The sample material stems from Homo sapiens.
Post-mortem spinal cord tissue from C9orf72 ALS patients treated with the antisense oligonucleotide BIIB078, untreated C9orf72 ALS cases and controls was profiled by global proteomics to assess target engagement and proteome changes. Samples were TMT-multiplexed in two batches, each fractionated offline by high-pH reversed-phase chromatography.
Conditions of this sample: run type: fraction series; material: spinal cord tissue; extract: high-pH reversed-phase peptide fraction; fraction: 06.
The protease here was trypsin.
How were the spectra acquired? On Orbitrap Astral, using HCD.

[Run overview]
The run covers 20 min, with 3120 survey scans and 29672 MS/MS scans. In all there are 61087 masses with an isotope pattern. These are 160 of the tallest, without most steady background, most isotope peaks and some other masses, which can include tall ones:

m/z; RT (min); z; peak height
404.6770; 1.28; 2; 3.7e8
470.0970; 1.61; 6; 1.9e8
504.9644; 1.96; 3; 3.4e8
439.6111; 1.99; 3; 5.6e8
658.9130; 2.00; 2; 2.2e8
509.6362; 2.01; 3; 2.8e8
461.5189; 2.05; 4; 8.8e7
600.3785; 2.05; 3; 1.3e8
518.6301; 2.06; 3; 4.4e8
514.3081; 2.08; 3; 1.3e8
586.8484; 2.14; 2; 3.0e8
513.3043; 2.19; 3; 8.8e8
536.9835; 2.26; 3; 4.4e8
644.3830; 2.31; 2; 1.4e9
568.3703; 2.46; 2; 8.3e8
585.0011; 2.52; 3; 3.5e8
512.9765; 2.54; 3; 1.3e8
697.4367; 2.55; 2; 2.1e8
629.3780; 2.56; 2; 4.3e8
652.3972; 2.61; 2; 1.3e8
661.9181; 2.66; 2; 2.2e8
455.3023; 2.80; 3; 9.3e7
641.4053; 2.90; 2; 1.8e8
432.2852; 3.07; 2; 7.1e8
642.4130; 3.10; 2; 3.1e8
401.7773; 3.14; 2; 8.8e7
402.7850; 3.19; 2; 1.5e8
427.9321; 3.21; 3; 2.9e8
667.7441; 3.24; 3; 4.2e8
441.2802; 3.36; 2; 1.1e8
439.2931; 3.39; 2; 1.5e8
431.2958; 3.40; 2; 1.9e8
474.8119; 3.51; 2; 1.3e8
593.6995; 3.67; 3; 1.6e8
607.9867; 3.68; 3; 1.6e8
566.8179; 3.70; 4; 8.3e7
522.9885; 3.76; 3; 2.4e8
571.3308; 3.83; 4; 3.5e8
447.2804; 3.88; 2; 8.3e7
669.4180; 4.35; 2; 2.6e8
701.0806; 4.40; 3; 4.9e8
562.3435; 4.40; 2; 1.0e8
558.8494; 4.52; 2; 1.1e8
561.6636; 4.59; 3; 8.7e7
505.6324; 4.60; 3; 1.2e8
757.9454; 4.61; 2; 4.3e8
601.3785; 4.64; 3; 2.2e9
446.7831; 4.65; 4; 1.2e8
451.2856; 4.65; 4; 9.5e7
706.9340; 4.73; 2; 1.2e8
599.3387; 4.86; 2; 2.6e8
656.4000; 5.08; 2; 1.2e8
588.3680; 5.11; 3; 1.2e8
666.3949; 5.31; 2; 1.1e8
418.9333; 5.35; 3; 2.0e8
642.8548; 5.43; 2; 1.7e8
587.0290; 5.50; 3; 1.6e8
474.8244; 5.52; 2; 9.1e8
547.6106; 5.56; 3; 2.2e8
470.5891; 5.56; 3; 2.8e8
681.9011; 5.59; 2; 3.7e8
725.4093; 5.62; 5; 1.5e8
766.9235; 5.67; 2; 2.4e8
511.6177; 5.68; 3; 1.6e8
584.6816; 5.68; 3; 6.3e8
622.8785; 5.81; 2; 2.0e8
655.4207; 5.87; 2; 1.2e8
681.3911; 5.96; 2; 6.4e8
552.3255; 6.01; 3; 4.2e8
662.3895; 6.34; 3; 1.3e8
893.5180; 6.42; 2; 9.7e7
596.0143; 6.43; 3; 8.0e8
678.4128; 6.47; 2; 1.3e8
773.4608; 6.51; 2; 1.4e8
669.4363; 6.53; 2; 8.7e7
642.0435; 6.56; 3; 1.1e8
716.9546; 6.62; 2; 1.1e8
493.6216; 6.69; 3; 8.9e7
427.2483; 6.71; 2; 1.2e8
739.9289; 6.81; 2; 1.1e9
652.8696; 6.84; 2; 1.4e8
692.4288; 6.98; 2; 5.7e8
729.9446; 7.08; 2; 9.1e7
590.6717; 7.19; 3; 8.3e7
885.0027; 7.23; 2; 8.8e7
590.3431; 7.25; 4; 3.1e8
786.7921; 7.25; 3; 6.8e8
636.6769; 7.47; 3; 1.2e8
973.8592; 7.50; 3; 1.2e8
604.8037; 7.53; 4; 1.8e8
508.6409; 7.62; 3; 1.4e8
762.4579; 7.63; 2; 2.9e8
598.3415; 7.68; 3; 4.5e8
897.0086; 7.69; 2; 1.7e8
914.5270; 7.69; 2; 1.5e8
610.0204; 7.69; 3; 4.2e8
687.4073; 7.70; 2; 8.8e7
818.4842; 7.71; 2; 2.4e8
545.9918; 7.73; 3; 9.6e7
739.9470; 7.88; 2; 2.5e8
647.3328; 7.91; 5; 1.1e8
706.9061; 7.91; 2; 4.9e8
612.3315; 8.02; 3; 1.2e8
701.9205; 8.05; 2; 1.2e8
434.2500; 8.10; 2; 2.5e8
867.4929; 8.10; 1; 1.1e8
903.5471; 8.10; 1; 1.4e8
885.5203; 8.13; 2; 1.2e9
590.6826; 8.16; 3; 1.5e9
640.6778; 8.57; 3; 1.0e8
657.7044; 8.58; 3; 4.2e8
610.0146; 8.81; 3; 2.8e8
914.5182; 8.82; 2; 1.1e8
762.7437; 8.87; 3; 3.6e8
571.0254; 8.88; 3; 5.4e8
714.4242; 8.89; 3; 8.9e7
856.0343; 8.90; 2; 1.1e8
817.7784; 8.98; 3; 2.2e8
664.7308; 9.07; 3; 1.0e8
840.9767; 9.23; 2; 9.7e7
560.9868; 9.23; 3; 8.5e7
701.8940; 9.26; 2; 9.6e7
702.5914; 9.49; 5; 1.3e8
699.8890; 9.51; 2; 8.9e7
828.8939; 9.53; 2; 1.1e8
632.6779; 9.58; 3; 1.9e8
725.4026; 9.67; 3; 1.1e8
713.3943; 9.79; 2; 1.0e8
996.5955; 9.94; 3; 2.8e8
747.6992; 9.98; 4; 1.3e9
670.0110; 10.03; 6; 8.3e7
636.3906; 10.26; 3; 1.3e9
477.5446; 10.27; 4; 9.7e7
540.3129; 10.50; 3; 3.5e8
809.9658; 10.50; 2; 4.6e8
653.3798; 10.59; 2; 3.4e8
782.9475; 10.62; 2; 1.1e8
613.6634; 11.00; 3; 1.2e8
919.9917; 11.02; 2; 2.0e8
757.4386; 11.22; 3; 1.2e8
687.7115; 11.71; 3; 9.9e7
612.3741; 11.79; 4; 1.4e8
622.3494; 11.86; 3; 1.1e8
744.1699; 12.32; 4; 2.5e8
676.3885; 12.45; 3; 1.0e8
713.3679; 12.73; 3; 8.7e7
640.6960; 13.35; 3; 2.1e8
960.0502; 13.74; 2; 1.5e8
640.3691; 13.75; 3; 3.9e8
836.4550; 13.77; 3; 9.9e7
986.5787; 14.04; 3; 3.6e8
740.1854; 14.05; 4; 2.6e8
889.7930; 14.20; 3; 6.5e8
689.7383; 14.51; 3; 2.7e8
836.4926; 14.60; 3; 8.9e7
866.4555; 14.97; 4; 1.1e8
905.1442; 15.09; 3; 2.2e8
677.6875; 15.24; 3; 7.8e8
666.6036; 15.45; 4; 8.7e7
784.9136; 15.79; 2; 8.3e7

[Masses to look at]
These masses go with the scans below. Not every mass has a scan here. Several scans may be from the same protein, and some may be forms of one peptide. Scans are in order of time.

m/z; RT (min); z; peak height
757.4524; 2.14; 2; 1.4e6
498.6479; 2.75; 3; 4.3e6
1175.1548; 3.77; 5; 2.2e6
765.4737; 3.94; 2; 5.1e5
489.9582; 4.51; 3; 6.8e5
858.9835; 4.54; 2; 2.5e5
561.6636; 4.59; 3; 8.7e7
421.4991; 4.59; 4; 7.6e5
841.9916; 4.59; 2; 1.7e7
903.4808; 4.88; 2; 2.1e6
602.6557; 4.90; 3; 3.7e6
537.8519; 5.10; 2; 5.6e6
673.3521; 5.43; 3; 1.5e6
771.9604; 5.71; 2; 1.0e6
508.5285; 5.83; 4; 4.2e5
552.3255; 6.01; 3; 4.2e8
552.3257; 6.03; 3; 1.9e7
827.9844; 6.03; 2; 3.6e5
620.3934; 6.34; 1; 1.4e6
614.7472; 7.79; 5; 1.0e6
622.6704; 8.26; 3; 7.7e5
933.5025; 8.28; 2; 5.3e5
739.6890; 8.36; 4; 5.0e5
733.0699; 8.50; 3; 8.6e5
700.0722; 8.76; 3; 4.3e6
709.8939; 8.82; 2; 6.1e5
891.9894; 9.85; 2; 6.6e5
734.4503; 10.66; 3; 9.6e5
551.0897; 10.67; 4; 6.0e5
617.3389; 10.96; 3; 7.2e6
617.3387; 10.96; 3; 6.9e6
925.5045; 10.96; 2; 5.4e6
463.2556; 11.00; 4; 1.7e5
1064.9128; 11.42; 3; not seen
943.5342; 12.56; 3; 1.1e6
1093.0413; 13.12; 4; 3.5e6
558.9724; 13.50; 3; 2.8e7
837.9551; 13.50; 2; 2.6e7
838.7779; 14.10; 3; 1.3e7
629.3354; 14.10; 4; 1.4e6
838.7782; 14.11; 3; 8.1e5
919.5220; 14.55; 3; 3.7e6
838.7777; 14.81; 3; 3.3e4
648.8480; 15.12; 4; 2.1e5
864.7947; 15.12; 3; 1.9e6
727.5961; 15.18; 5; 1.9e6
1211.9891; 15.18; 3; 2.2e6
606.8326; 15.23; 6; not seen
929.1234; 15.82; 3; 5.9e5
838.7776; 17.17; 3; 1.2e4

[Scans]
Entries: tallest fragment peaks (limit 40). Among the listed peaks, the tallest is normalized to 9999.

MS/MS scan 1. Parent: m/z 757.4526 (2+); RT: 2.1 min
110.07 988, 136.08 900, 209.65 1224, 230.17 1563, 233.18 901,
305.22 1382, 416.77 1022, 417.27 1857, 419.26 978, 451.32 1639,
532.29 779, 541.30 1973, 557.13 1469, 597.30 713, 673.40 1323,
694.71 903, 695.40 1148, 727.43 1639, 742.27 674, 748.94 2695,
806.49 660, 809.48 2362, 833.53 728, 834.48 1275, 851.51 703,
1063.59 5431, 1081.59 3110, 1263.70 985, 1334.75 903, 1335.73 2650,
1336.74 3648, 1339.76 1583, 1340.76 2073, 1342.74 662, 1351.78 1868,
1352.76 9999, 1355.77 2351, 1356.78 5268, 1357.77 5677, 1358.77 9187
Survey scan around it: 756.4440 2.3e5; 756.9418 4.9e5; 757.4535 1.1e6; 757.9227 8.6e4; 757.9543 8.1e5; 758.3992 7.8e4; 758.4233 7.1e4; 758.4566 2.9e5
Peak annotations:
mz,ion
451.32,y1 +K(tmtpro)
419.26,b1 +(tmtpro)-N
695.40,b3 +IY
851.51,b4 +R
1063.59,b6 +PD
532.29,b6 2+
834.48,b4-NH3
748.94,parent-NH3 2+
136.08,imm. Y
305.22,intact tag
Proposed sequence: (tmtpro)-NIYRPDK(tmtpro) (confidence 85%)

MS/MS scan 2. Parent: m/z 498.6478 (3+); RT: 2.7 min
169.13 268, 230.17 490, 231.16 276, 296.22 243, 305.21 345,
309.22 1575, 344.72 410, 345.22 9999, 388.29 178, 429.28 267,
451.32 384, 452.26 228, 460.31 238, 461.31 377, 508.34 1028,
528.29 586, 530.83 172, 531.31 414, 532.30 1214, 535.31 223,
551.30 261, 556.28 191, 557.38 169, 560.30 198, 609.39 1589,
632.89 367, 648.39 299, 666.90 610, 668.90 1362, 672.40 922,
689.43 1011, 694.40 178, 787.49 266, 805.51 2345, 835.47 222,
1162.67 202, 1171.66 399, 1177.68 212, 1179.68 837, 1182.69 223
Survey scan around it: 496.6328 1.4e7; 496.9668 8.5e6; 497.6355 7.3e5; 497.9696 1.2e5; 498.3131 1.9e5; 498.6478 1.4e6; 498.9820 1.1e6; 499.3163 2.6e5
Peak annotations:
mz,ion
451.32,y1 +K(tmtpro)
508.34,y2 +G
609.39,y3 +T
805.51,y5 +PV
461.31,b1 +(tmtpro)-R
231.16,b1 2+
689.43,b3 +LD
345.22,b3 2+
787.49,y5-H2O
452.26,y6-NH3 2+
672.40,b3-NH3
305.21,intact tag
Proposed sequence: (tmtpro)-RLDPVTGK(tmtpro) (confidence 99%)

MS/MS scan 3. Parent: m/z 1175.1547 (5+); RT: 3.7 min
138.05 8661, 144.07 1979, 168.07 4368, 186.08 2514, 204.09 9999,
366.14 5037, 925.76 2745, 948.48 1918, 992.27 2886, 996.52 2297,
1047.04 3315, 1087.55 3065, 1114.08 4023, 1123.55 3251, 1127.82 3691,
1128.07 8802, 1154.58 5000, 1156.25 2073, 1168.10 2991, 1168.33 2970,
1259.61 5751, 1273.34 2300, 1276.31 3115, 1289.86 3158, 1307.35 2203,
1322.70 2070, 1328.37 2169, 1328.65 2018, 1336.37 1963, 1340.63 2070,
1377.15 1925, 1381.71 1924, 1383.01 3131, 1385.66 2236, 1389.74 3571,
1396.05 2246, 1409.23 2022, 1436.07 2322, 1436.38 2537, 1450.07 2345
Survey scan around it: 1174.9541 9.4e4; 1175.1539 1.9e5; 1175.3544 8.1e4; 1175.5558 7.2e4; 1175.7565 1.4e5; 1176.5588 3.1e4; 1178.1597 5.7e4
Peak annotations: no ion series assigned
Proposed sequence: no peptide assigned

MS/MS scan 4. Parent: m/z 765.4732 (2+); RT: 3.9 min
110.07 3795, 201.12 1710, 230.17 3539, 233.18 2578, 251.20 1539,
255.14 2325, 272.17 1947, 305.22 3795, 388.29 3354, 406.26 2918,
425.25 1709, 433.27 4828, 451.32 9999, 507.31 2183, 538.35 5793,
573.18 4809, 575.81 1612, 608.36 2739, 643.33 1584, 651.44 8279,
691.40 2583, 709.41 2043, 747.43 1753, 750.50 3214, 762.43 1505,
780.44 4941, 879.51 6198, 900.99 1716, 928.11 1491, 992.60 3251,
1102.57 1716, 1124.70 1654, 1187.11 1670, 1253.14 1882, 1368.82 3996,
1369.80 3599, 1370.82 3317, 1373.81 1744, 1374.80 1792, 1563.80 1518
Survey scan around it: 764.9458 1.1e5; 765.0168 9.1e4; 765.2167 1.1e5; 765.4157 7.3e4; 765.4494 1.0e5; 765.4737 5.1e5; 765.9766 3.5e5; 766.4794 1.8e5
Peak annotations:
mz,ion
451.32,y1 +K(tmtpro)
538.35,y2 +S
651.44,y3 +I
750.50,y4 +V
1124.70,y8
406.26,b1 +(tmtpro)-T
507.31,b2 +T
608.36,b3 +T
709.41,b4 +T
780.44,b5 +A
879.51,b6 +V
992.60,b7 +I
691.40,b4-H2O
762.43,b5-H2O
201.12,IS internal
305.22,intact tag
Proposed sequence: (tmtpro)-TTTTAVISK(tmtpro) (confidence 99%)

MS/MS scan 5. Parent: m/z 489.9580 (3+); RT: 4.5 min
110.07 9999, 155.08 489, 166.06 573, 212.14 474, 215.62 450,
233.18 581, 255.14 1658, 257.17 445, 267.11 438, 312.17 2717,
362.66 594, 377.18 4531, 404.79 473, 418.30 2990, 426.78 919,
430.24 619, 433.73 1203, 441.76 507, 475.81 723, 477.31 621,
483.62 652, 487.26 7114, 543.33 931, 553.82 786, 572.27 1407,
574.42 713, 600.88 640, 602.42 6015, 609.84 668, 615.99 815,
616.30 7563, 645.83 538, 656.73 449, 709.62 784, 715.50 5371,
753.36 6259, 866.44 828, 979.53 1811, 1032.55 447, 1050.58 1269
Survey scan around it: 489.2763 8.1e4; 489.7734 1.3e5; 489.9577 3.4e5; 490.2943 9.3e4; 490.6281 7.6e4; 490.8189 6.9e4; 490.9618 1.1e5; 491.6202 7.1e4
Peak annotations:
mz,ion
430.24,y4
215.62,y4 2+
487.26,y5 +G
616.30,y6 +E
753.36,y7 +H
377.18,y7 2+
866.44,y8 +L
433.73,y8 2+
979.53,y9 +L
1050.58,y10 +A
418.30,b1 +(tmtpro)-L
602.42,b3 +AL
715.50,b4 +L
426.78,b5 2+ +H
255.14,y2-NH3
312.17,y3-NH3
1032.55,y10-H2O
574.42,a3
155.08,GP internal
267.11,HE internal
110.07,imm. H
Proposed sequence: (tmtpro)-LALLHEGTGPR (confidence 99%)

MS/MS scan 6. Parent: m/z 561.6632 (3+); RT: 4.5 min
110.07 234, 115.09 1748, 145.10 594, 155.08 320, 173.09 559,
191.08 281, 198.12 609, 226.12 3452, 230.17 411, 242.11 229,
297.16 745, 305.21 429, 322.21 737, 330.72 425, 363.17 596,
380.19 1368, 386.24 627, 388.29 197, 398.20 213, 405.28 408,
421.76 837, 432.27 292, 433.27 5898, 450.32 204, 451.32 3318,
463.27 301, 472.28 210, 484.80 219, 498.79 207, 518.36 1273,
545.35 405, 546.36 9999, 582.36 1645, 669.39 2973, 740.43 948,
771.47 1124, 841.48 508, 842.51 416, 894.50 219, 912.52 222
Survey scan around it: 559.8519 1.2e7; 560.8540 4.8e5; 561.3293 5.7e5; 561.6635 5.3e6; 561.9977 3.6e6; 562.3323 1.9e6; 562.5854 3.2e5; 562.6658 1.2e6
Peak annotations:
mz,ion
451.32,y1 +K(tmtpro)
582.36,y2 +M
669.39,y3 +S
740.43,y4 +A
841.48,y5 +T
912.52,y6 +A
433.27,b1 +(tmtpro)-Q
546.36,b2 +I
771.47,b4 +PQ
842.51,b5 +A
894.50,y6-H2O
405.28,a1
518.36,a2
145.10,AT-CO internal
155.08,AT-H2O internal
173.09,AT internal
198.12,PQ-CO internal
226.12,PQ internal
297.16,PQA internal
398.20,PQAT internal
305.21,intact tag
Proposed sequence: (tmtpro)-QIPQATASMK(tmtpro) (confidence 99%)

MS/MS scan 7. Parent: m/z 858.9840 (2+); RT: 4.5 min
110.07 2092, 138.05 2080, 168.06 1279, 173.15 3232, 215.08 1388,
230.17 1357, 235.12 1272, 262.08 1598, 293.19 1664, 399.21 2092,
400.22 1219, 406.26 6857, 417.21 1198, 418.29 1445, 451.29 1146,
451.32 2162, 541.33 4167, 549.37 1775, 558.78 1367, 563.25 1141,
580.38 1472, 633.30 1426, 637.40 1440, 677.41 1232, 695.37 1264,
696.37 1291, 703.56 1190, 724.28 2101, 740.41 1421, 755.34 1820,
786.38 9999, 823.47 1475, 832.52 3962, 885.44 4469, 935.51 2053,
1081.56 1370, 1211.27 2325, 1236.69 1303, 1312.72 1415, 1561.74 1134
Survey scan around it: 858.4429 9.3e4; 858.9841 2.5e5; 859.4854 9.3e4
Peak annotations:
mz,ion
451.32,y1 +K(tmtpro)
832.52,y5
406.26,b1 +(tmtpro)-T
786.38,b4 +YGC(cam)
885.44,b5 +V
1081.56,b7 +PV
541.33,a2
Proposed sequence: (tmtpro)-TYGC(cam)VPVANK(tmtpro) (confidence 98%)

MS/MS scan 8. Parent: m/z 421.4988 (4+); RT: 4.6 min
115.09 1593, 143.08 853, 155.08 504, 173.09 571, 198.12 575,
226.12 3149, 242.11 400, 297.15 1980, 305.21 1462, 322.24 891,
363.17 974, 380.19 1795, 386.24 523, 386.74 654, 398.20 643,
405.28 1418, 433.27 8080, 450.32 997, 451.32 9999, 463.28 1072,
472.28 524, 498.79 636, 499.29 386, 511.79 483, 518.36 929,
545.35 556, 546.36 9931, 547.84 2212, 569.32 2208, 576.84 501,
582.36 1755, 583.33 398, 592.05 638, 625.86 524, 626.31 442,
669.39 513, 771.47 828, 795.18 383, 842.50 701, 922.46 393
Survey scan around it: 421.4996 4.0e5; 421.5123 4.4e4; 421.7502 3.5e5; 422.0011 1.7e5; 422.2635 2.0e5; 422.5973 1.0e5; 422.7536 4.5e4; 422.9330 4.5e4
Same neutral mass as scan 6, at another charge and at about the same time. The peaks in common include that scan's b1, b2, b4, b5, y1, y2 and y3.
Peak annotations:
mz,ion
451.32,y1 +K(tmtpro)
582.36,y2 +M
669.39,y3 +S
569.32,y8 2+
625.86,y9 2+ +I
433.27,b1 +(tmtpro)-Q
546.36,b2 +I
771.47,b4 +PQ
842.50,b5 +A
405.28,a1
518.36,a2
155.08,AT-H2O internal
173.09,AT internal
198.12,PQ-CO internal
226.12,PQ internal
297.15,PQA internal
398.20,PQAT internal
305.21,intact tag
Proposed sequence: (tmtpro)-QIPQATASMK(tmtpro) (confidence 99%)

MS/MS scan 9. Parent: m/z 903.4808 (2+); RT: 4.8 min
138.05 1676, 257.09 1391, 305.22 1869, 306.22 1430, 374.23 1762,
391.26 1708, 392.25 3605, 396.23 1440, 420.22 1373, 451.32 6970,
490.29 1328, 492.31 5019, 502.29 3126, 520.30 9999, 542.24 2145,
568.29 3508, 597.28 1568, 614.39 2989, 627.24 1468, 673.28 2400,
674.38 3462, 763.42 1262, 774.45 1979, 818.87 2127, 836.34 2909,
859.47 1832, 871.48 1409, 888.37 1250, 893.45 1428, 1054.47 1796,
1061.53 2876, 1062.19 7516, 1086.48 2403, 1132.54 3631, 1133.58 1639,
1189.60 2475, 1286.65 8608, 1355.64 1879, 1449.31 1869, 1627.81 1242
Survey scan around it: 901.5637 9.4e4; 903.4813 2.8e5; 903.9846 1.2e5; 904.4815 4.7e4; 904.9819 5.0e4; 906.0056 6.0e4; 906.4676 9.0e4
Peak annotations:
mz,ion
451.32,y1 +K(tmtpro)
614.39,y2 +Y
859.47,y4 +NM
1189.60,y7 +GLC(cam)
1286.65,y8 +P
392.25,b1 +(tmtpro)-S
520.30,b2 +Q
674.38,b4 +PG
1061.53,b7 +LC(cam)N
1355.64,b9 +MY
502.29,b2-H2O
492.31,a2
542.24,PGLC(cam)N internal
673.28,PGLC(cam)NM internal
Proposed sequence: (tmtpro)-SQPGLC(cam)NMYK(tmtpro) (confidence 99%)

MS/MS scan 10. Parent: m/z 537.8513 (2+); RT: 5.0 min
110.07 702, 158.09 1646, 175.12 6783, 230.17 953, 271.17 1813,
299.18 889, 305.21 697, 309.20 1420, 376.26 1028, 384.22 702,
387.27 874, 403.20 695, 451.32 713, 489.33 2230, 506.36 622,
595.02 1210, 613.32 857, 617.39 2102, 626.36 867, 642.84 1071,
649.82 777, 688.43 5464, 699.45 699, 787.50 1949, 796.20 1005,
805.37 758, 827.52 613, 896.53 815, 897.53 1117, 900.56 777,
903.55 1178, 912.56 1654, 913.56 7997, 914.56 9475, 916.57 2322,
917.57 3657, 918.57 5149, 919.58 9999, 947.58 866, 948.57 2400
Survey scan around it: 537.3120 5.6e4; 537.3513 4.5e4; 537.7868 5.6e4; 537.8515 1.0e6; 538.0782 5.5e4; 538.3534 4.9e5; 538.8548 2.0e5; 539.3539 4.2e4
Peak annotations:
mz,ion
175.12,y1 +R
387.27,y3 +VL
699.45,y6 +IQA
376.26,b1 +(tmtpro)-A
489.33,b2 +I
617.39,b3 +Q
688.43,b4 +A
787.50,b5 +V
158.09,y1-NH3
271.17,y2-NH3
305.21,intact tag
Proposed sequence: (tmtpro)-AIQAVLR (confidence 99%)

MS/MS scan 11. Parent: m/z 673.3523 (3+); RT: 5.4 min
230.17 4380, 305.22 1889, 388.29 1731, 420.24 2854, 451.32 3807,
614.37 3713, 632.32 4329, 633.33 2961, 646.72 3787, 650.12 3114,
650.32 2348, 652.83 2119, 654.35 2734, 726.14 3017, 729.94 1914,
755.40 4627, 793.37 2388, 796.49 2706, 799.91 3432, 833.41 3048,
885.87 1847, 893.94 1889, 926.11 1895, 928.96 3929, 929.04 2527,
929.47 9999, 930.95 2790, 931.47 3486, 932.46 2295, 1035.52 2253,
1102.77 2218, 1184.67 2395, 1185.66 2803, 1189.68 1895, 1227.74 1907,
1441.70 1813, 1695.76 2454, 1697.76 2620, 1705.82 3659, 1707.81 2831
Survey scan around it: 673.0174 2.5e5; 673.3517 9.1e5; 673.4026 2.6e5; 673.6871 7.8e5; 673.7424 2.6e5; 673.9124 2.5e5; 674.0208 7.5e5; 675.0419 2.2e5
Peak annotations:
mz,ion
451.32,y1 +K(tmtpro)
755.40,y4 +C(cam)GS
633.33,y9 2+
799.91,y11 2+ +WF
420.24,b1 +(tmtpro)-D
632.32,b8 2+
Proposed sequence: (tmtpro)-DWFAARPDC(cam)GSK(tmtpro) (confidence 90%)

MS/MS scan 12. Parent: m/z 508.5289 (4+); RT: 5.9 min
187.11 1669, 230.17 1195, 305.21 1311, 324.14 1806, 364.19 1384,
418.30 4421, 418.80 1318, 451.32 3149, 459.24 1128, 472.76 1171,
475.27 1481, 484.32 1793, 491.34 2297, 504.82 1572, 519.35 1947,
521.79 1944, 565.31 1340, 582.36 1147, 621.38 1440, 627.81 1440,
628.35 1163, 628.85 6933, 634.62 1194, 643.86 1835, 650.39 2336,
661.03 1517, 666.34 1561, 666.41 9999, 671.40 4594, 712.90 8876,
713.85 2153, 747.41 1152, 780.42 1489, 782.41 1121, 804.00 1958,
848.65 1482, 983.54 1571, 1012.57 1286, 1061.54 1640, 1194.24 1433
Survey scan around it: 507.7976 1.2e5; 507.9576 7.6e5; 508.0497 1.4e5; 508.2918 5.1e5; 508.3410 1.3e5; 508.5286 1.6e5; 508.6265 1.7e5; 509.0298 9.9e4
Peak annotations:
mz,ion
484.32,y4
621.38,y5 +H
472.76,y7 2+ +HW
418.30,b1 +(tmtpro)-I
519.35,b2 +T
650.39,b3 +M
305.21,intact tag
Proposed sequence: (tmtpro)-ITMEPNPHWHPVLR (confidence 90%)

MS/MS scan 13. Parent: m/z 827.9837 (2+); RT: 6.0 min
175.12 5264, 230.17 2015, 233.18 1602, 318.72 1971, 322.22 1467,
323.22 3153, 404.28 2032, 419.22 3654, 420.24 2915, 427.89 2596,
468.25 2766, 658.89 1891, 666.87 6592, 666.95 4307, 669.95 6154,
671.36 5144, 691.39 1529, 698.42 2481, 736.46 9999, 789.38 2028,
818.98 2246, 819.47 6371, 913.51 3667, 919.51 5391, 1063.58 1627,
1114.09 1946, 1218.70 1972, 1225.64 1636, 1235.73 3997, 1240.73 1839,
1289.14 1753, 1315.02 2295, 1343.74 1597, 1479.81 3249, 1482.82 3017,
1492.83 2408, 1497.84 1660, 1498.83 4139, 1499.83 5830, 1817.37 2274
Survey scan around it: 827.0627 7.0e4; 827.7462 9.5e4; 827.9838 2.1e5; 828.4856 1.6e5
Peak annotations:
mz,ion
175.12,y1 +R
736.46,y3 +K(tmtpro)E
1235.73,y8
420.24,b1 +(tmtpro)-D
691.39,b4 +SLA
919.51,b6 +LD
1218.70,y8-NH3
818.98,parent-H2O 2+
819.47,parent-NH3 2+
Proposed sequence: (tmtpro)-DSLALDK(tmtpro)ER (confidence 95%)

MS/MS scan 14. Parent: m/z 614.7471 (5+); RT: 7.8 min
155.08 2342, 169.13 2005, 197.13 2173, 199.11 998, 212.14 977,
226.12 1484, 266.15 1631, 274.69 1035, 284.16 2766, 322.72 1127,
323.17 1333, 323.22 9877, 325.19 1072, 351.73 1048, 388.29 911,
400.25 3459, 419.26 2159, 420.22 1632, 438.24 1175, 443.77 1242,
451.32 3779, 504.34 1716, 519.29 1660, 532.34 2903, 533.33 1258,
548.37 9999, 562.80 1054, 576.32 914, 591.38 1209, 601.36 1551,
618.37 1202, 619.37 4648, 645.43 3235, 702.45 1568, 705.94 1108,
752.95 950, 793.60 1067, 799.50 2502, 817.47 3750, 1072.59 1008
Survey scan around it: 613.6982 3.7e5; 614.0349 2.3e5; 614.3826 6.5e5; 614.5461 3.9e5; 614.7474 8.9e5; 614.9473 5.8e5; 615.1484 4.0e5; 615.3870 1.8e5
Peak annotations:
mz,ion
451.32,y1 +K(tmtpro)
548.37,y2 +P
274.69,y2 2+
645.43,y3 +P
323.22,y3 2+
702.45,y4 +G
351.73,y4 2+
799.50,y5 +P
400.25,y5 2+
443.77,y6 2+ +S
419.26,b1 +(tmtpro)-N
532.34,b2 +L
619.37,b3 +S
817.47,b5 +PT
1072.59,b8 +PAS
601.36,b3-H2O
504.34,a2
591.38,a3
155.08,GP internal
169.13,VP-CO internal
197.13,VP internal
199.11,PT internal
226.12,PQ internal
266.15,PVS-H2O internal
284.16,PVS internal
323.17,PPQ internal
325.19,PQV internal
420.22,PPPQ internal
438.24,PVSPG internal
519.29,PPPQV internal
Proposed sequence: (tmtpro)-NLSPTPASPNQGPPPQVPVSPGPPK(tmtpro) via the M+1 peak (confidence 90%)

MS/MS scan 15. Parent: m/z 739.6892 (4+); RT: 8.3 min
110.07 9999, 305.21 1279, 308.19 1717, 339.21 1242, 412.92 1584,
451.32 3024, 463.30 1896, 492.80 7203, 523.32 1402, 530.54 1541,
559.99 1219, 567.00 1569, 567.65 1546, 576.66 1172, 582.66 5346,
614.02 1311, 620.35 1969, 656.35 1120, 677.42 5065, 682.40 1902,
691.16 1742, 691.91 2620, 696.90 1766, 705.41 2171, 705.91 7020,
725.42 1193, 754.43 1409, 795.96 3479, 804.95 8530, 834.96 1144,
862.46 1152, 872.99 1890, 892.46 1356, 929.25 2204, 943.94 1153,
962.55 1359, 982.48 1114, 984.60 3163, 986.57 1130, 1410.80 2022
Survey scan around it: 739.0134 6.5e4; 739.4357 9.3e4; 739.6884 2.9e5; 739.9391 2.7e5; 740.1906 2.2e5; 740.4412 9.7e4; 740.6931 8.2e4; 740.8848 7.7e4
Peak annotations:
mz,ion
451.32,y1 +K(tmtpro)
677.42,y3 +PE
339.21,y3 2+
984.60,y6 +PPL
492.80,y6 2+
1410.80,b7
705.91,b7 2+
754.43,b8 2+ +P
804.95,b9 2+ +T
582.66,b10 3+ +H
620.35,b11 3+ +L
986.57,b12 2+ +I
696.90,b7-H2O 2+
795.96,b9-H2O 2+
308.19,IPP internal
110.07,imm. H
305.21,intact tag
Proposed sequence: (tmtpro)-SK(tmtpro)LEESQPTHLIPPLPEK(tmtpro) (confidence 90%)

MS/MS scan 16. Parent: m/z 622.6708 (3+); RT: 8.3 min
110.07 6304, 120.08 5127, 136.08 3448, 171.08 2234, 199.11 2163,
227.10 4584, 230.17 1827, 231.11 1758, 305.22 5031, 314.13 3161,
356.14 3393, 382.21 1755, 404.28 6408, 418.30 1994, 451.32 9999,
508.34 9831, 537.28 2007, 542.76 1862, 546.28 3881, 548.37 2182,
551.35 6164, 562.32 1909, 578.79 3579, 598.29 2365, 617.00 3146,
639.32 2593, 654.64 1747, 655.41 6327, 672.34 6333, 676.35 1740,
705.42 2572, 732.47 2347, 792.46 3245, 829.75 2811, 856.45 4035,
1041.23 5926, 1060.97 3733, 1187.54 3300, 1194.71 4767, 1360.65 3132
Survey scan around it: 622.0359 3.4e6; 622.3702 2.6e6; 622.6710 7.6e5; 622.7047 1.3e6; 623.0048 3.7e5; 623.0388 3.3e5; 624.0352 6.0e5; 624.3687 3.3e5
Peak annotations:
mz,ion
451.32,y1 +K(tmtpro)
508.34,y2 +G
655.41,y3 +F
404.28,b1 +(tmtpro)-V
551.35,b2 +F
856.45,b5 +AM(ox)S
705.42,b4-CH4SO
792.46,b5-CH4SO
617.00,parent-NH3 3+
314.13,SPE internal
356.14,PEE internal
120.08,imm. F
305.22,intact tag
Proposed sequence: (tmtpro)-VFAM(ox)SPEEFGK(tmtpro) (confidence 99%)

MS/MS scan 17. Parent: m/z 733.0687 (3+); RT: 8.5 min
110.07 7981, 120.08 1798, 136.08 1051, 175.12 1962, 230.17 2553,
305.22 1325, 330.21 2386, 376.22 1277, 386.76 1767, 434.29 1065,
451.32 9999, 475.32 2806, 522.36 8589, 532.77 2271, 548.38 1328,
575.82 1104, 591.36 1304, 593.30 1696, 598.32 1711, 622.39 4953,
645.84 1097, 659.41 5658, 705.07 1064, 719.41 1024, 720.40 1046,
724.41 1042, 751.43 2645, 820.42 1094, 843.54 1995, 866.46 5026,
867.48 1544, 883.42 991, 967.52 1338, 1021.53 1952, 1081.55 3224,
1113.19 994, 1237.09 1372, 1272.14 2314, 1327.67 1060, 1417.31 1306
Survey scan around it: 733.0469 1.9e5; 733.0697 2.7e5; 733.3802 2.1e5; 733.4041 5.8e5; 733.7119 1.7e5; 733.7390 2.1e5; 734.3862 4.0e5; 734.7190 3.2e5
Peak annotations:
mz,ion
451.32,y1 +K(tmtpro)
522.36,y2 +A
659.41,y3 +H
330.21,y3 2+
386.76,y4 2+ +I
843.54,y5 +A
475.32,b2 +(tmtpro)-GL
622.39,b3 +F
751.43,b4 +E
866.46,b5 +D
967.52,b6 +T
1081.55,b7 +N
434.29,y1-NH3
110.07,imm. H
120.08,imm. F
305.22,intact tag
Proposed sequence: (tmtpro)-GLFEDTNLC(cam)AIHAK(tmtpro) (confidence 99%)

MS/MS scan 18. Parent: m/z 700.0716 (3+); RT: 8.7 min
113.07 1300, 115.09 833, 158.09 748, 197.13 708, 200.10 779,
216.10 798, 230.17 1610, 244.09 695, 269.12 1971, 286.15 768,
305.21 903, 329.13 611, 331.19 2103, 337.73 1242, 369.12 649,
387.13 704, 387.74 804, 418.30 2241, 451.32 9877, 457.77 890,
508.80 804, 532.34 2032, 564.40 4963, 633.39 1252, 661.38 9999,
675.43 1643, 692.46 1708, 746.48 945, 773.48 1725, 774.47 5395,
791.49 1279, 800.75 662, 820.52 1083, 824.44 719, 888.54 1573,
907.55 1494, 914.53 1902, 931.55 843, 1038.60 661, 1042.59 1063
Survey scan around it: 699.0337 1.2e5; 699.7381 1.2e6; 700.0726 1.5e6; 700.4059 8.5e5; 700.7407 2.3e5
Peak annotations:
mz,ion
451.32,y1 +K(tmtpro)
564.40,y2 +I
692.46,y3 +Q
820.52,y5 +GA
907.55,y6 +S
1038.60,y7 +M
418.30,b1 +(tmtpro)-I
532.34,b2 +N
661.38,b3 +E
774.47,b4 +I
675.43,y3-NH3
746.48,y4-NH3
1042.59,b6-NH3
633.39,a3
200.10,AQ internal
216.10,SGA internal
244.09,NE internal
286.15,RQ(deam) internal
305.21,intact tag
Proposed sequence: (tmtpro)-INEIRQ(deam)MSGAQIK(tmtpro) via the M+1 peak (confidence 90%)

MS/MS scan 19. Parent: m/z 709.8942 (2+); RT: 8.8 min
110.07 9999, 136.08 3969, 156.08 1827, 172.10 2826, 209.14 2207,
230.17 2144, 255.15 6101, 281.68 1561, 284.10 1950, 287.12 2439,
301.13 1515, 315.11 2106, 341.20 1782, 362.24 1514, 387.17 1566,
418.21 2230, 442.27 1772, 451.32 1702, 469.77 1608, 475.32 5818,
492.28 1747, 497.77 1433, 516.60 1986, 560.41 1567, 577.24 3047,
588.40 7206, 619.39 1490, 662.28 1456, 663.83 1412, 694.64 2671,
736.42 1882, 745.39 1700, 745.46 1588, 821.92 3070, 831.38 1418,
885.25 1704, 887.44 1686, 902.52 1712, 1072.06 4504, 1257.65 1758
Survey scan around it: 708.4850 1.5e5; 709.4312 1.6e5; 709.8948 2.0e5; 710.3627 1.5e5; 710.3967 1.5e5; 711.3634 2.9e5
Peak annotations:
mz,ion
255.15,y2 +HV
418.21,y3 +Y
831.38,y7
362.24,b1 +(tmtpro)-G
475.32,b2 +L
588.40,b3 +L
902.52,b6 +PGC(cam)
560.41,a3
301.13,YH internal
315.11,PGC(cam) internal
110.07,imm. H
136.08,imm. Y
Proposed sequence: (tmtpro)-GLLPGC(cam)VYHV (confidence 99%)

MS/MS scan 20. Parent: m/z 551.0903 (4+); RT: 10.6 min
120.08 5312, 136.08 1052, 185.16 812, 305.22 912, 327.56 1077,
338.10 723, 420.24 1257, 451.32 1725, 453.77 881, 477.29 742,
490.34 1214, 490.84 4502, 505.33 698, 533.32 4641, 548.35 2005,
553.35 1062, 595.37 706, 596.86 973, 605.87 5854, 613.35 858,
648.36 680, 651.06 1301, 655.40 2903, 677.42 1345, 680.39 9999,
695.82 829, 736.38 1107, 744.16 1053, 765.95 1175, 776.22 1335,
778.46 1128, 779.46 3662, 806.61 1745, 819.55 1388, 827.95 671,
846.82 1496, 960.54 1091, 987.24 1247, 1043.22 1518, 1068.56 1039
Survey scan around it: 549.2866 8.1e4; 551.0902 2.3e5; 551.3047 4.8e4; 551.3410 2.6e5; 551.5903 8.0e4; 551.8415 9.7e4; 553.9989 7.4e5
Peak annotations:
mz,ion
451.32,y1 +K(tmtpro)
490.84,y3 2+ +PK(tmtpro)
327.56,y3 3+
548.35,y4 2+ +D
605.87,y5 2+ +D
655.40,y6 2+ +V
420.24,b1 +(tmtpro)-D
533.32,b2 +L
680.39,b3 +F
779.46,b4 +V
596.86,y5-H2O 2+
505.33,a2
120.08,imm. F
305.22,intact tag
Proposed sequence: (tmtpro)-DLFVIVDDPK(tmtpro)K(tmtpro) (confidence 99%)

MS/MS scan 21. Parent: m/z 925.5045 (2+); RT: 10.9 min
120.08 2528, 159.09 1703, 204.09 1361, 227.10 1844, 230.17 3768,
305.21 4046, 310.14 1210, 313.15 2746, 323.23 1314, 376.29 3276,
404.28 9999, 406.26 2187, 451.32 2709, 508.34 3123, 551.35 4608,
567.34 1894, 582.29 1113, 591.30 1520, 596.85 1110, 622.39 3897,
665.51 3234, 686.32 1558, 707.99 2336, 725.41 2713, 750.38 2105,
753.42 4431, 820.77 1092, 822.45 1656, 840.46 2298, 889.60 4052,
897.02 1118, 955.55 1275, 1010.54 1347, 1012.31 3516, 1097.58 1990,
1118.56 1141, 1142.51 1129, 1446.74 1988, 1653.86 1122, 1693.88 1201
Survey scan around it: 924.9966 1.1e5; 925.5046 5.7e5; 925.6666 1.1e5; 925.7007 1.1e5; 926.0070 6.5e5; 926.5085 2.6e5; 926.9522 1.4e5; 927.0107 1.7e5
Compared with scan 16, the neutral mass is about 16.00 Da lighter. Shared peaks include scan 16's b1, b2, y1 and y2. Shifted by that mass: that scan's b5 to 840.46.
Peak annotations:
mz,ion
451.32,y1 +K(tmtpro)
508.34,y2 +G
1010.54,y6
1097.58,y7 +S
1446.74,y10 +FAM
404.28,b1 +(tmtpro)-V
551.35,b2 +F
622.39,b3 +A
753.42,b4 +M
840.46,b5 +S
822.45,b5-H2O
376.29,a1
227.10,PE internal
120.08,imm. F
305.21,intact tag
Proposed sequence: (tmtpro)-VFAMSPEEFGK(tmtpro) (confidence 99%)

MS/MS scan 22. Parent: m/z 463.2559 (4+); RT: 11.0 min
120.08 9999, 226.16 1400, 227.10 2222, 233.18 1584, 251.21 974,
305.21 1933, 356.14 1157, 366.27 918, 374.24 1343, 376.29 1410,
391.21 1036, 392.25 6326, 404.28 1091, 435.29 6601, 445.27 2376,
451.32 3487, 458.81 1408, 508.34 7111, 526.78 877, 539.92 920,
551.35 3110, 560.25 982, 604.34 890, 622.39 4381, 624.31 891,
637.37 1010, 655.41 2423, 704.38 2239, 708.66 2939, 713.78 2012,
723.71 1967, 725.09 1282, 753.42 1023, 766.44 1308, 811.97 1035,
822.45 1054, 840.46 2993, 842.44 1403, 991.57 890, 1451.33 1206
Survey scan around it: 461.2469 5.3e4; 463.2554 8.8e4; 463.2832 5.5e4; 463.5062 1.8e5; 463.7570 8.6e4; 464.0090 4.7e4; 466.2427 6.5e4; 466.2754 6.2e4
Same neutral mass as scan 21, at another charge and at about the same time. The peaks in common include that scan's b1, b2, b3, b4, b5, y1 and y2.
Peak annotations:
mz,ion
451.32,y1 +K(tmtpro)
226.16,y1 2+
508.34,y2 +G
655.41,y3 +F
404.28,b1 +(tmtpro)-V
551.35,b2 +F
622.39,b3 +A
753.42,b4 +M
840.46,b5 +S
766.44,y4-H2O
822.45,b5-H2O
376.29,a1
227.10,PE internal
356.14,PEE internal
120.08,imm. F
305.21,intact tag
Proposed sequence: (tmtpro)-VFAMSPEEFGK(tmtpro) (confidence 99%)

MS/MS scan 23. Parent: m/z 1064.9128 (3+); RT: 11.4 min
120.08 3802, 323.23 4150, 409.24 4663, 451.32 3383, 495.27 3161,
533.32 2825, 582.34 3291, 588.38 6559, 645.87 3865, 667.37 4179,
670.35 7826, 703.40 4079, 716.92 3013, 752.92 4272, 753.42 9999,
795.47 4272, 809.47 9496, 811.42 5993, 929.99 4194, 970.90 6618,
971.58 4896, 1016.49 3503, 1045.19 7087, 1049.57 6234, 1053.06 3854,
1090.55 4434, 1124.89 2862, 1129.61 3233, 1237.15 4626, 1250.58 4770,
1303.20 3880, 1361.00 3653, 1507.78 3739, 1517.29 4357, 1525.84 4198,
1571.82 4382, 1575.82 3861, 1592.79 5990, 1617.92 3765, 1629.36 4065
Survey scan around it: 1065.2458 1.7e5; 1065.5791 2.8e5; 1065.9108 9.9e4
Peak annotations:
mz,ion
451.32,y1 +K(tmtpro)
588.38,y2 +H
703.40,y3 +D
1575.82,y11
645.87,b5 2+
752.92,b7 2+ +VD
1617.92,b8 +I
809.47,b8 2+
929.99,b11-NH3 2+
1237.15,b16-NH3 2+
120.08,imm. F
Proposed sequence: (tmtpro)-K(tmtpro)YFDQVDISNGLDWSLDHK(tmtpro) (confidence 90%)

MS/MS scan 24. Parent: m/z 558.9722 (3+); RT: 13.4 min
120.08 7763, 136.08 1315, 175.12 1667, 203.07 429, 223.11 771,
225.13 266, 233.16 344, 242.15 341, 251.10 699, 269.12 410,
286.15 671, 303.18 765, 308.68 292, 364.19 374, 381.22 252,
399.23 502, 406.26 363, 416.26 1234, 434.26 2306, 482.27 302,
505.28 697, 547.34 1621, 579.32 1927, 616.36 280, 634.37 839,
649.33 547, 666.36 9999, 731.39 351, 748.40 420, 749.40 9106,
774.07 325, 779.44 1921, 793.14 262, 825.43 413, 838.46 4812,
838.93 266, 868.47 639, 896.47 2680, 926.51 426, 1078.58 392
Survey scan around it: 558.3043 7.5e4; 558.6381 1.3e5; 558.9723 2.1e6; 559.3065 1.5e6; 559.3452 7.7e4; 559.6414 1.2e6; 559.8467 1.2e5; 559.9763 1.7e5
Peak annotations:
mz,ion
175.12,y1 +R
303.18,y2 +Q
416.26,y3 +L
579.32,y4 +Y
666.36,y5 +S
779.44,y6 +I
926.51,y7 +F
434.26,b1 +(tmtpro)-E
547.34,b2 +L
634.37,b3 +S
749.40,b4 +D
896.47,b5 +F
286.15,y2-NH3
399.23,y3-NH3
649.33,y5-NH3
381.22,y6-H2O 2+
616.36,b3-H2O
731.39,b4-H2O
1078.58,b7-H2O
406.26,a1
868.47,a5
203.07,SD internal
223.11,SY-CO internal
242.15,LQ internal
251.10,SY internal
364.19,ISY internal
120.08,imm. F
136.08,imm. Y
Proposed sequence: (tmtpro)-ELSDFISYLQR (confidence 99%)

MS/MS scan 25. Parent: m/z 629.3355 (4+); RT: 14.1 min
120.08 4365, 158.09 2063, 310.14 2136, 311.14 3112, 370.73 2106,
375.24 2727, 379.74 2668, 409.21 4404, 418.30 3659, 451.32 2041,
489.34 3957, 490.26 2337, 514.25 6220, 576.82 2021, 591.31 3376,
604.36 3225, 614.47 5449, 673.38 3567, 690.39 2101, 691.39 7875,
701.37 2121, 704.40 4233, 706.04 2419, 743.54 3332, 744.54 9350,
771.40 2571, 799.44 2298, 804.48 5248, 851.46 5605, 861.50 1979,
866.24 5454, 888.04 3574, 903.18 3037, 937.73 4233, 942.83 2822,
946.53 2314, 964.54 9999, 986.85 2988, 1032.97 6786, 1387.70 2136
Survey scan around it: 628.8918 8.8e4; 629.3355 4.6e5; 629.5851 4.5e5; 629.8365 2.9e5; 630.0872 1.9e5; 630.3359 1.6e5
Peak annotations:
mz,ion
375.24,y3 +VTR
490.26,y4 +D
591.31,y5 +T
704.40,y6 +L
851.46,y7 +F
964.54,y8 +L
418.30,b1 +(tmtpro)-I
489.34,b2 +A
604.36,b3 +D
691.39,b4 +S
804.48,b5 +I
861.50,b6 +G
158.09,y1-NH3
946.53,y8-H2O
673.38,b4-H2O
120.08,imm. F
Proposed sequence: (tmtpro)-IADSIGC(cam)STNNILFLTDVTR (confidence 99%)

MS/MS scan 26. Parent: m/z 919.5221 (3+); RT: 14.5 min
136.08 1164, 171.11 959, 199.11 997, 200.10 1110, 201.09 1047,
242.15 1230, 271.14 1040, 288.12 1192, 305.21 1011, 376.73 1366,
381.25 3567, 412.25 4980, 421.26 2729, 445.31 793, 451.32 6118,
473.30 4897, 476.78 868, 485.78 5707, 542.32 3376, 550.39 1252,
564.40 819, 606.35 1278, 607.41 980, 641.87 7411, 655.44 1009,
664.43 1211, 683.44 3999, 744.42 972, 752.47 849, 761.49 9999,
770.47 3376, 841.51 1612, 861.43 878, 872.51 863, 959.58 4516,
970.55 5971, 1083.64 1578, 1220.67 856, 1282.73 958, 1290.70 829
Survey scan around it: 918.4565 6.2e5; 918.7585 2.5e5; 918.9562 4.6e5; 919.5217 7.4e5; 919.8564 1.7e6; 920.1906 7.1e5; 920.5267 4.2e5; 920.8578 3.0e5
Peak annotations:
mz,ion
451.32,y1 +K(tmtpro)
550.39,y2 +V
607.41,y3 +G
664.43,y4 +G
761.49,y5 +P
381.25,y5 2+
959.58,y7 +PT
1290.70,y10 +AME
473.30,b2 +(tmtpro)-PA
683.44,b4 +PL
770.47,b5 +S
841.51,b6 +A
970.55,b7 +E
1083.64,b8 +L
1282.73,b10 +QA
752.47,b5-H2O
445.31,a2
655.44,a4
171.11,PT-CO internal
199.11,PT internal
200.10,QA internal
201.09,AE internal
242.15,LQ internal
271.14,QAA internal
288.12,SAE internal
305.21,intact tag
Proposed sequence: (tmtpro)-PAPLSAELQAALAMEPTPGGVK(tmtpro) (confidence 99%)

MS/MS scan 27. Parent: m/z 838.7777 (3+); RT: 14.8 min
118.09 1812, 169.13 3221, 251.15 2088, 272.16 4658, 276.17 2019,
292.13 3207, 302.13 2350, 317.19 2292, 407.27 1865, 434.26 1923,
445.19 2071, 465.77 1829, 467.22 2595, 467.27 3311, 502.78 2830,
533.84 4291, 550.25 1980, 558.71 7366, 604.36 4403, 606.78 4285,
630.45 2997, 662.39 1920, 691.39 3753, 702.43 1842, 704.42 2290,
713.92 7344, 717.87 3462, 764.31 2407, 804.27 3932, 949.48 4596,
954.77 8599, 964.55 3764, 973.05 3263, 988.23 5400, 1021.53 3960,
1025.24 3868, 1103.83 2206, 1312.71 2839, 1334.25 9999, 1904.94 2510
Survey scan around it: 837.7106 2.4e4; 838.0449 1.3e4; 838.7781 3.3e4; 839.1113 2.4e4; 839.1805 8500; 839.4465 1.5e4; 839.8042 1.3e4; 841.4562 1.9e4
The same neutral mass as scan 25, at another charge. Shared peaks include scan 25's b3, b4 and y8.
Peak annotations:
mz,ion
276.17,y2 +TR
964.55,y8
604.36,b3 +(tmtpro)-IAD
691.39,b4 +S
1021.53,b7 +IGC(cam)
Proposed sequence: (tmtpro)-IADSIGC(cam)STNNILFLTDVTR (confidence 90%)

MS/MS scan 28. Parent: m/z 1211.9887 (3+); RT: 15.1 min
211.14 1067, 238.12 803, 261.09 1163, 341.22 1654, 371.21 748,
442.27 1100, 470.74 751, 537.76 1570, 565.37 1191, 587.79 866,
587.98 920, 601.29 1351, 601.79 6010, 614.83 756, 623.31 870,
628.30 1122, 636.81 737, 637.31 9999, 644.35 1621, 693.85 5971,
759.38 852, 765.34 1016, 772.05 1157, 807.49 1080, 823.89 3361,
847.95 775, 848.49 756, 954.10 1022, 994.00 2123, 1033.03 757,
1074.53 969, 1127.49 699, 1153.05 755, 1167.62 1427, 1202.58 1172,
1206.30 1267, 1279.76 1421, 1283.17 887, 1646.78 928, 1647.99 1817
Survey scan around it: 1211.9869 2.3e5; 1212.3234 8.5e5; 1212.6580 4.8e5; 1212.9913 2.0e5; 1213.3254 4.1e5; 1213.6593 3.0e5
Peak annotations:
mz,ion
565.37,y2 +NK(tmtpro)
807.49,y4 +EL
1279.76,y8
1647.99,y12
442.27,b1 +(tmtpro)-H
371.21,b4 2+ +LEG
1074.53,b7 +MSD
537.76,b7 2+
1202.58,b8 +Q
601.79,b8 2+
637.31,b9 2+ +A
693.85,b10 2+ +I
759.38,b11 2+ +M
1646.78,b12 +E
823.89,b12 2+
994.00,b15 2+ +LNL
1283.17,b21 2+
628.30,b9-H2O 2+
1206.30,parent-NH3 3+
211.14,LP internal
261.09,ME internal
341.22,LNL internal
Proposed sequence: (tmtpro)-HLEGMSDQAIMELNLPTGIPIVYELNK(tmtpro) (confidence 99%)

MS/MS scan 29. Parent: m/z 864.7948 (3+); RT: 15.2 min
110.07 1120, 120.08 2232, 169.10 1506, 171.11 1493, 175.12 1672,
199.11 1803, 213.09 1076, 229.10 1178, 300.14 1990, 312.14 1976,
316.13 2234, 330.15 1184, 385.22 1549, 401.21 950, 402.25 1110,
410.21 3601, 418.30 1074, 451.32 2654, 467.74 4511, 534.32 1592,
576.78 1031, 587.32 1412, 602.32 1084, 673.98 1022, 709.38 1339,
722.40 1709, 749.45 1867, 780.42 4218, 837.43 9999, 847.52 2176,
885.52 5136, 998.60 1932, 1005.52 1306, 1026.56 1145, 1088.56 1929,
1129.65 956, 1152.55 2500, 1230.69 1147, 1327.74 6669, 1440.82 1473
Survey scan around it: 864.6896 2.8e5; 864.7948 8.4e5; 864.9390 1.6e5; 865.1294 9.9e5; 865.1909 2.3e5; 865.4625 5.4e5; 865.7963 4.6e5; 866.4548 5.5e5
Peak annotations:
mz,ion
175.12,y1 +R
402.25,y4 +AGV
602.32,y6 +AE
885.52,y9 +GLL
998.60,y10 +I
1230.69,y12 +TM
1327.74,y13 +P
1440.82,y14 +L
534.32,b2 +(tmtpro)-TQ
722.40,b4 +TS
837.43,b5 +D
1005.52,b7 +PA
1152.55,b8 +M(ox)
385.22,y4-NH3
1088.56,b8-CH4SO
169.10,PA internal
171.11,IG internal
199.11,PT internal
213.09,DP internal
312.14,PTM-H2O internal
316.13,PAM(ox) internal
330.15,PTM internal
Proposed sequence: (tmtpro)-TQTSDPAM(ox)LPTMIGLLAEAGVR (confidence 99%)

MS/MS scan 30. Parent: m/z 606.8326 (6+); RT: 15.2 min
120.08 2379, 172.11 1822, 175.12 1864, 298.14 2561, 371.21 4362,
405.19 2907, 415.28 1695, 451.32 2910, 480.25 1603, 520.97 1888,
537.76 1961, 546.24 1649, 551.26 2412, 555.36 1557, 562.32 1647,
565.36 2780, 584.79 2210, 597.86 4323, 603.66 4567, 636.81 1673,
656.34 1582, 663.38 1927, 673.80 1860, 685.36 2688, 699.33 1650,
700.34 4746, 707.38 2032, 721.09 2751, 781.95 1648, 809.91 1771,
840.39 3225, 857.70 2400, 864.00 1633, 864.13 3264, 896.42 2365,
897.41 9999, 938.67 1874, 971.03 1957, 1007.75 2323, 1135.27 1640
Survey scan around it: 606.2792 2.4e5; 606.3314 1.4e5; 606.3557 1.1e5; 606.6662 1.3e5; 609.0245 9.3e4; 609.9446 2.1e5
Peak annotations:
mz,ion
451.32,y1 +K(tmtpro)
565.36,y2 +N
555.36,b2 +(tmtpro)-HL
371.21,b4 2+ +EG
480.25,b6 2+ +MS
537.76,b7 2+ +D
603.66,parent-NH3 6+
Proposed sequence: (tmtpro)-HLEGMSDQAIMELNLPTGIPIVYELNK(tmtpro) via the M+2 peak (confidence 60%)

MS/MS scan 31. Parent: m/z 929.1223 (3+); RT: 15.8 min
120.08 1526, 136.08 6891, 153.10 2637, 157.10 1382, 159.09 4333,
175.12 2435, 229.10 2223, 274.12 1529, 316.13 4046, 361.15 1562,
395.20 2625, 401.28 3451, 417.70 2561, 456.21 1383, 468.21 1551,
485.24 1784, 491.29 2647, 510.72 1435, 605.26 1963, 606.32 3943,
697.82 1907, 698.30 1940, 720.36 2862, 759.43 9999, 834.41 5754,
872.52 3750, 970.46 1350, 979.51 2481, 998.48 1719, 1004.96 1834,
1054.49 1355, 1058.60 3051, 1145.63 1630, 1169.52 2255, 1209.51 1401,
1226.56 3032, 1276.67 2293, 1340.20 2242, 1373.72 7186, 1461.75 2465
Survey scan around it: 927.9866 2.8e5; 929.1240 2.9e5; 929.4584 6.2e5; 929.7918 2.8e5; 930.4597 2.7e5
Peak annotations:
mz,ion
175.12,y1 +R
401.28,y3 +IL
759.43,y7
872.52,y8 +I
1058.60,y9 +W
1145.63,y10 +S
1276.67,y11 +M
1373.72,y12 +P
491.29,b1 +(tmtpro)-W
606.32,b2 +D
720.36,b3 +N
834.41,b4 +N
1054.49,b6 +YG
1169.52,b7 +D
1209.51,b8-NH3
157.10,GV internal
229.10,PM internal
274.12,SW internal
316.13,SPM internal
136.08,imm. Y
159.09,imm. W
Proposed sequence: (tmtpro)-WDNNYGDGVSPMSWIGSVDILR (confidence 99%)

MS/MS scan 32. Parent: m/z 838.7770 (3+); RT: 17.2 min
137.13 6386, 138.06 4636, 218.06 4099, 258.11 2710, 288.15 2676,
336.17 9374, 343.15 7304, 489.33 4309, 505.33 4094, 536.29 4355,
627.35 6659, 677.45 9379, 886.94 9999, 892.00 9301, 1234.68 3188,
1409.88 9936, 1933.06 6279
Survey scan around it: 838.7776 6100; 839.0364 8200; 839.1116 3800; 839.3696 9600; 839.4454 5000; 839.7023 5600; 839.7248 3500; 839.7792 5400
Peak annotations: no ion series assigned
Proposed sequence: no peptide assigned

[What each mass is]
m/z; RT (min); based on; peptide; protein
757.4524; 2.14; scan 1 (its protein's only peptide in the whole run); (tmtpro)-NIYRPDK(tmtpro); CD38 (rests on one peptide)
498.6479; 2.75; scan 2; (tmtpro)-RLDPVTGK(tmtpro); RGN
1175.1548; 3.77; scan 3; not assigned; -
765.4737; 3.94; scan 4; (tmtpro)-TTTTAVISK(tmtpro); MVD
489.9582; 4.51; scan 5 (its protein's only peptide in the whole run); (tmtpro)-LALLHEGTGPR; SMC3 (rests on one peptide)
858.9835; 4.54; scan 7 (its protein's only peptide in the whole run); (tmtpro)-TYGC(cam)VPVANK(tmtpro); SPAG7 (rests on one peptide)
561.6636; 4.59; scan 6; (tmtpro)-QIPQATASMK(tmtpro); PHGDH
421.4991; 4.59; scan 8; (tmtpro)-QIPQATASMK(tmtpro); PHGDH
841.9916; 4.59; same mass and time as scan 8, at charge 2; (tmtpro)-QIPQATASMK(tmtpro); PHGDH
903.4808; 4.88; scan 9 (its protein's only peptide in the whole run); (tmtpro)-SQPGLC(cam)NMYK(tmtpro); MBP (rests on one peptide)
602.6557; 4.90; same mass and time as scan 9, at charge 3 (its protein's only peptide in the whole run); (tmtpro)-SQPGLC(cam)NMYK(tmtpro); MBP (rests on one peptide)
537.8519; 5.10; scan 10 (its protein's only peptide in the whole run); (tmtpro)-AIQAVLR; ACOX1 (rests on one peptide)
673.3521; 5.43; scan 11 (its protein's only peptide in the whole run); (tmtpro)-DWFAARPDC(cam)GSK(tmtpro); FBXO44 (rests on one peptide)
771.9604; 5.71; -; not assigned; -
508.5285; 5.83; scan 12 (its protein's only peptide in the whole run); (tmtpro)-ITMEPNPHWHPVLR; ALKBH3 (rests on one peptide)
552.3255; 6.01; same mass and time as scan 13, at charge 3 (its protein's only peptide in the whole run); (tmtpro)-DSLALDK(tmtpro)ER; ZC3H13 (rests on one peptide)
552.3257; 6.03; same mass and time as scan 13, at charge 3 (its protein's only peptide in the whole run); (tmtpro)-DSLALDK(tmtpro)ER; ZC3H13 (rests on one peptide)
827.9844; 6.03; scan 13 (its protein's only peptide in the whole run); (tmtpro)-DSLALDK(tmtpro)ER; ZC3H13 (rests on one peptide)
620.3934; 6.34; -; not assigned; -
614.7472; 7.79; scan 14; (tmtpro)-NLSPTPASPNQGPPPQVPVSPGPPK(tmtpro) via the M+1 peak; LNPK
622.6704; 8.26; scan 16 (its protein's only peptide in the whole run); (tmtpro)-VFAM(ox)SPEEFGK(tmtpro); DMTN (or a close relative) (rests on one peptide)
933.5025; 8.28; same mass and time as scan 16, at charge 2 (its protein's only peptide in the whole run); (tmtpro)-VFAM(ox)SPEEFGK(tmtpro); DMTN (or a close relative) (rests on one peptide)
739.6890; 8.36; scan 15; (tmtpro)-SK(tmtpro)LEESQPTHLIPPLPEK(tmtpro); SNX30
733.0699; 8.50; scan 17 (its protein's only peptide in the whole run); (tmtpro)-GLFEDTNLC(cam)AIHAK(tmtpro); H3-3A (or a close relative) (rests on one peptide)
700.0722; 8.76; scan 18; (tmtpro)-INEIRQ(deam)MSGAQIK(tmtpro) via the M+1 peak; PCBP1 (or a close relative)
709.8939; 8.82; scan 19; (tmtpro)-GLLPGC(cam)VYHV; NOMO1 (or a close relative)
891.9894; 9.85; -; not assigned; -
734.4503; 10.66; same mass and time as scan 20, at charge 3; (tmtpro)-DLFVIVDDPK(tmtpro)K(tmtpro); SNX30
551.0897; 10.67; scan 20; (tmtpro)-DLFVIVDDPK(tmtpro)K(tmtpro); SNX30
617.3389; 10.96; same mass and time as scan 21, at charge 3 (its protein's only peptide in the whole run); (tmtpro)-VFAMSPEEFGK(tmtpro); DMTN (or a close relative) (rests on one peptide)
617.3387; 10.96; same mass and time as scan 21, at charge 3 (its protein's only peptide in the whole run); (tmtpro)-VFAMSPEEFGK(tmtpro); DMTN (or a close relative) (rests on one peptide)
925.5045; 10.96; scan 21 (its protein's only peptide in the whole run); (tmtpro)-VFAMSPEEFGK(tmtpro); DMTN (or a close relative) (rests on one peptide)
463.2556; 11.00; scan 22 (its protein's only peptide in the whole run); (tmtpro)-VFAMSPEEFGK(tmtpro); DMTN (or a close relative) (rests on one peptide)
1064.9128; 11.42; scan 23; (tmtpro)-K(tmtpro)YFDQVDISNGLDWSLDHK(tmtpro); RGN
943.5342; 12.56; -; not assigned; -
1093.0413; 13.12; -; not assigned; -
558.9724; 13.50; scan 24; (tmtpro)-ELSDFISYLQR; PDIA3
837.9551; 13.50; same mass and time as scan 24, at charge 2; (tmtpro)-ELSDFISYLQR; PDIA3
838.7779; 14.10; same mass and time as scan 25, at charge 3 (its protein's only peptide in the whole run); (tmtpro)-IADSIGC(cam)STNNILFLTDVTR; ENOPH1 (rests on one peptide)
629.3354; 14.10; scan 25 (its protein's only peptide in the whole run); (tmtpro)-IADSIGC(cam)STNNILFLTDVTR; ENOPH1 (rests on one peptide)
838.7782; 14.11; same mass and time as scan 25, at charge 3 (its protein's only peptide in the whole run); (tmtpro)-IADSIGC(cam)STNNILFLTDVTR; ENOPH1 (rests on one peptide)
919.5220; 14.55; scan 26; (tmtpro)-PAPLSAELQAALAMEPTPGGVK(tmtpro); MVD
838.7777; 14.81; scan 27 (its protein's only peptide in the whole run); (tmtpro)-IADSIGC(cam)STNNILFLTDVTR; ENOPH1 (rests on one peptide)
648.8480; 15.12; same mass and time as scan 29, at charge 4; (tmtpro)-TQTSDPAM(ox)LPTMIGLLAEAGVR; PHGDH
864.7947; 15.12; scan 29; (tmtpro)-TQTSDPAM(ox)LPTMIGLLAEAGVR; PHGDH
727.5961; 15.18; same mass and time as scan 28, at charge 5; (tmtpro)-HLEGMSDQAIMELNLPTGIPIVYELNK(tmtpro); PGAM2
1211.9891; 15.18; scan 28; (tmtpro)-HLEGMSDQAIMELNLPTGIPIVYELNK(tmtpro); PGAM2
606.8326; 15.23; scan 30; (tmtpro)-HLEGMSDQAIMELNLPTGIPIVYELNK(tmtpro) via the M+2 peak (uncertain); PGAM2, if the peptide is right
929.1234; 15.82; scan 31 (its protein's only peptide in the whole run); (tmtpro)-WDNNYGDGVSPMSWIGSVDILR; TGM2 (rests on one peptide)
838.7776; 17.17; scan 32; not assigned; -

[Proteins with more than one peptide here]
- Scans 2 and 23: 2 peptides of Regucalcin (RGN, Q15493). These scans cover residues 145-163 and 226-233 of its 299 residues.
- Scans 4 and 26: 2 peptides of Diphosphomevalonate decarboxylase (MVD, P53602). These scans cover residues 50-58 and 347-368 of its 400 residues.
- Scans 6, 8 and 29: 2 peptides of D-3-phosphoglycerate dehydrogenase (PHGDH, O43175). These scans cover residues 120-129 and 470-491 of its 533 residues.
- Scans 15 and 20: 2 peptides of Sorting nexin-30 (SNX30, Q5VWJ9). These scans cover residues 90-100 and 141-158 of its 437 residues.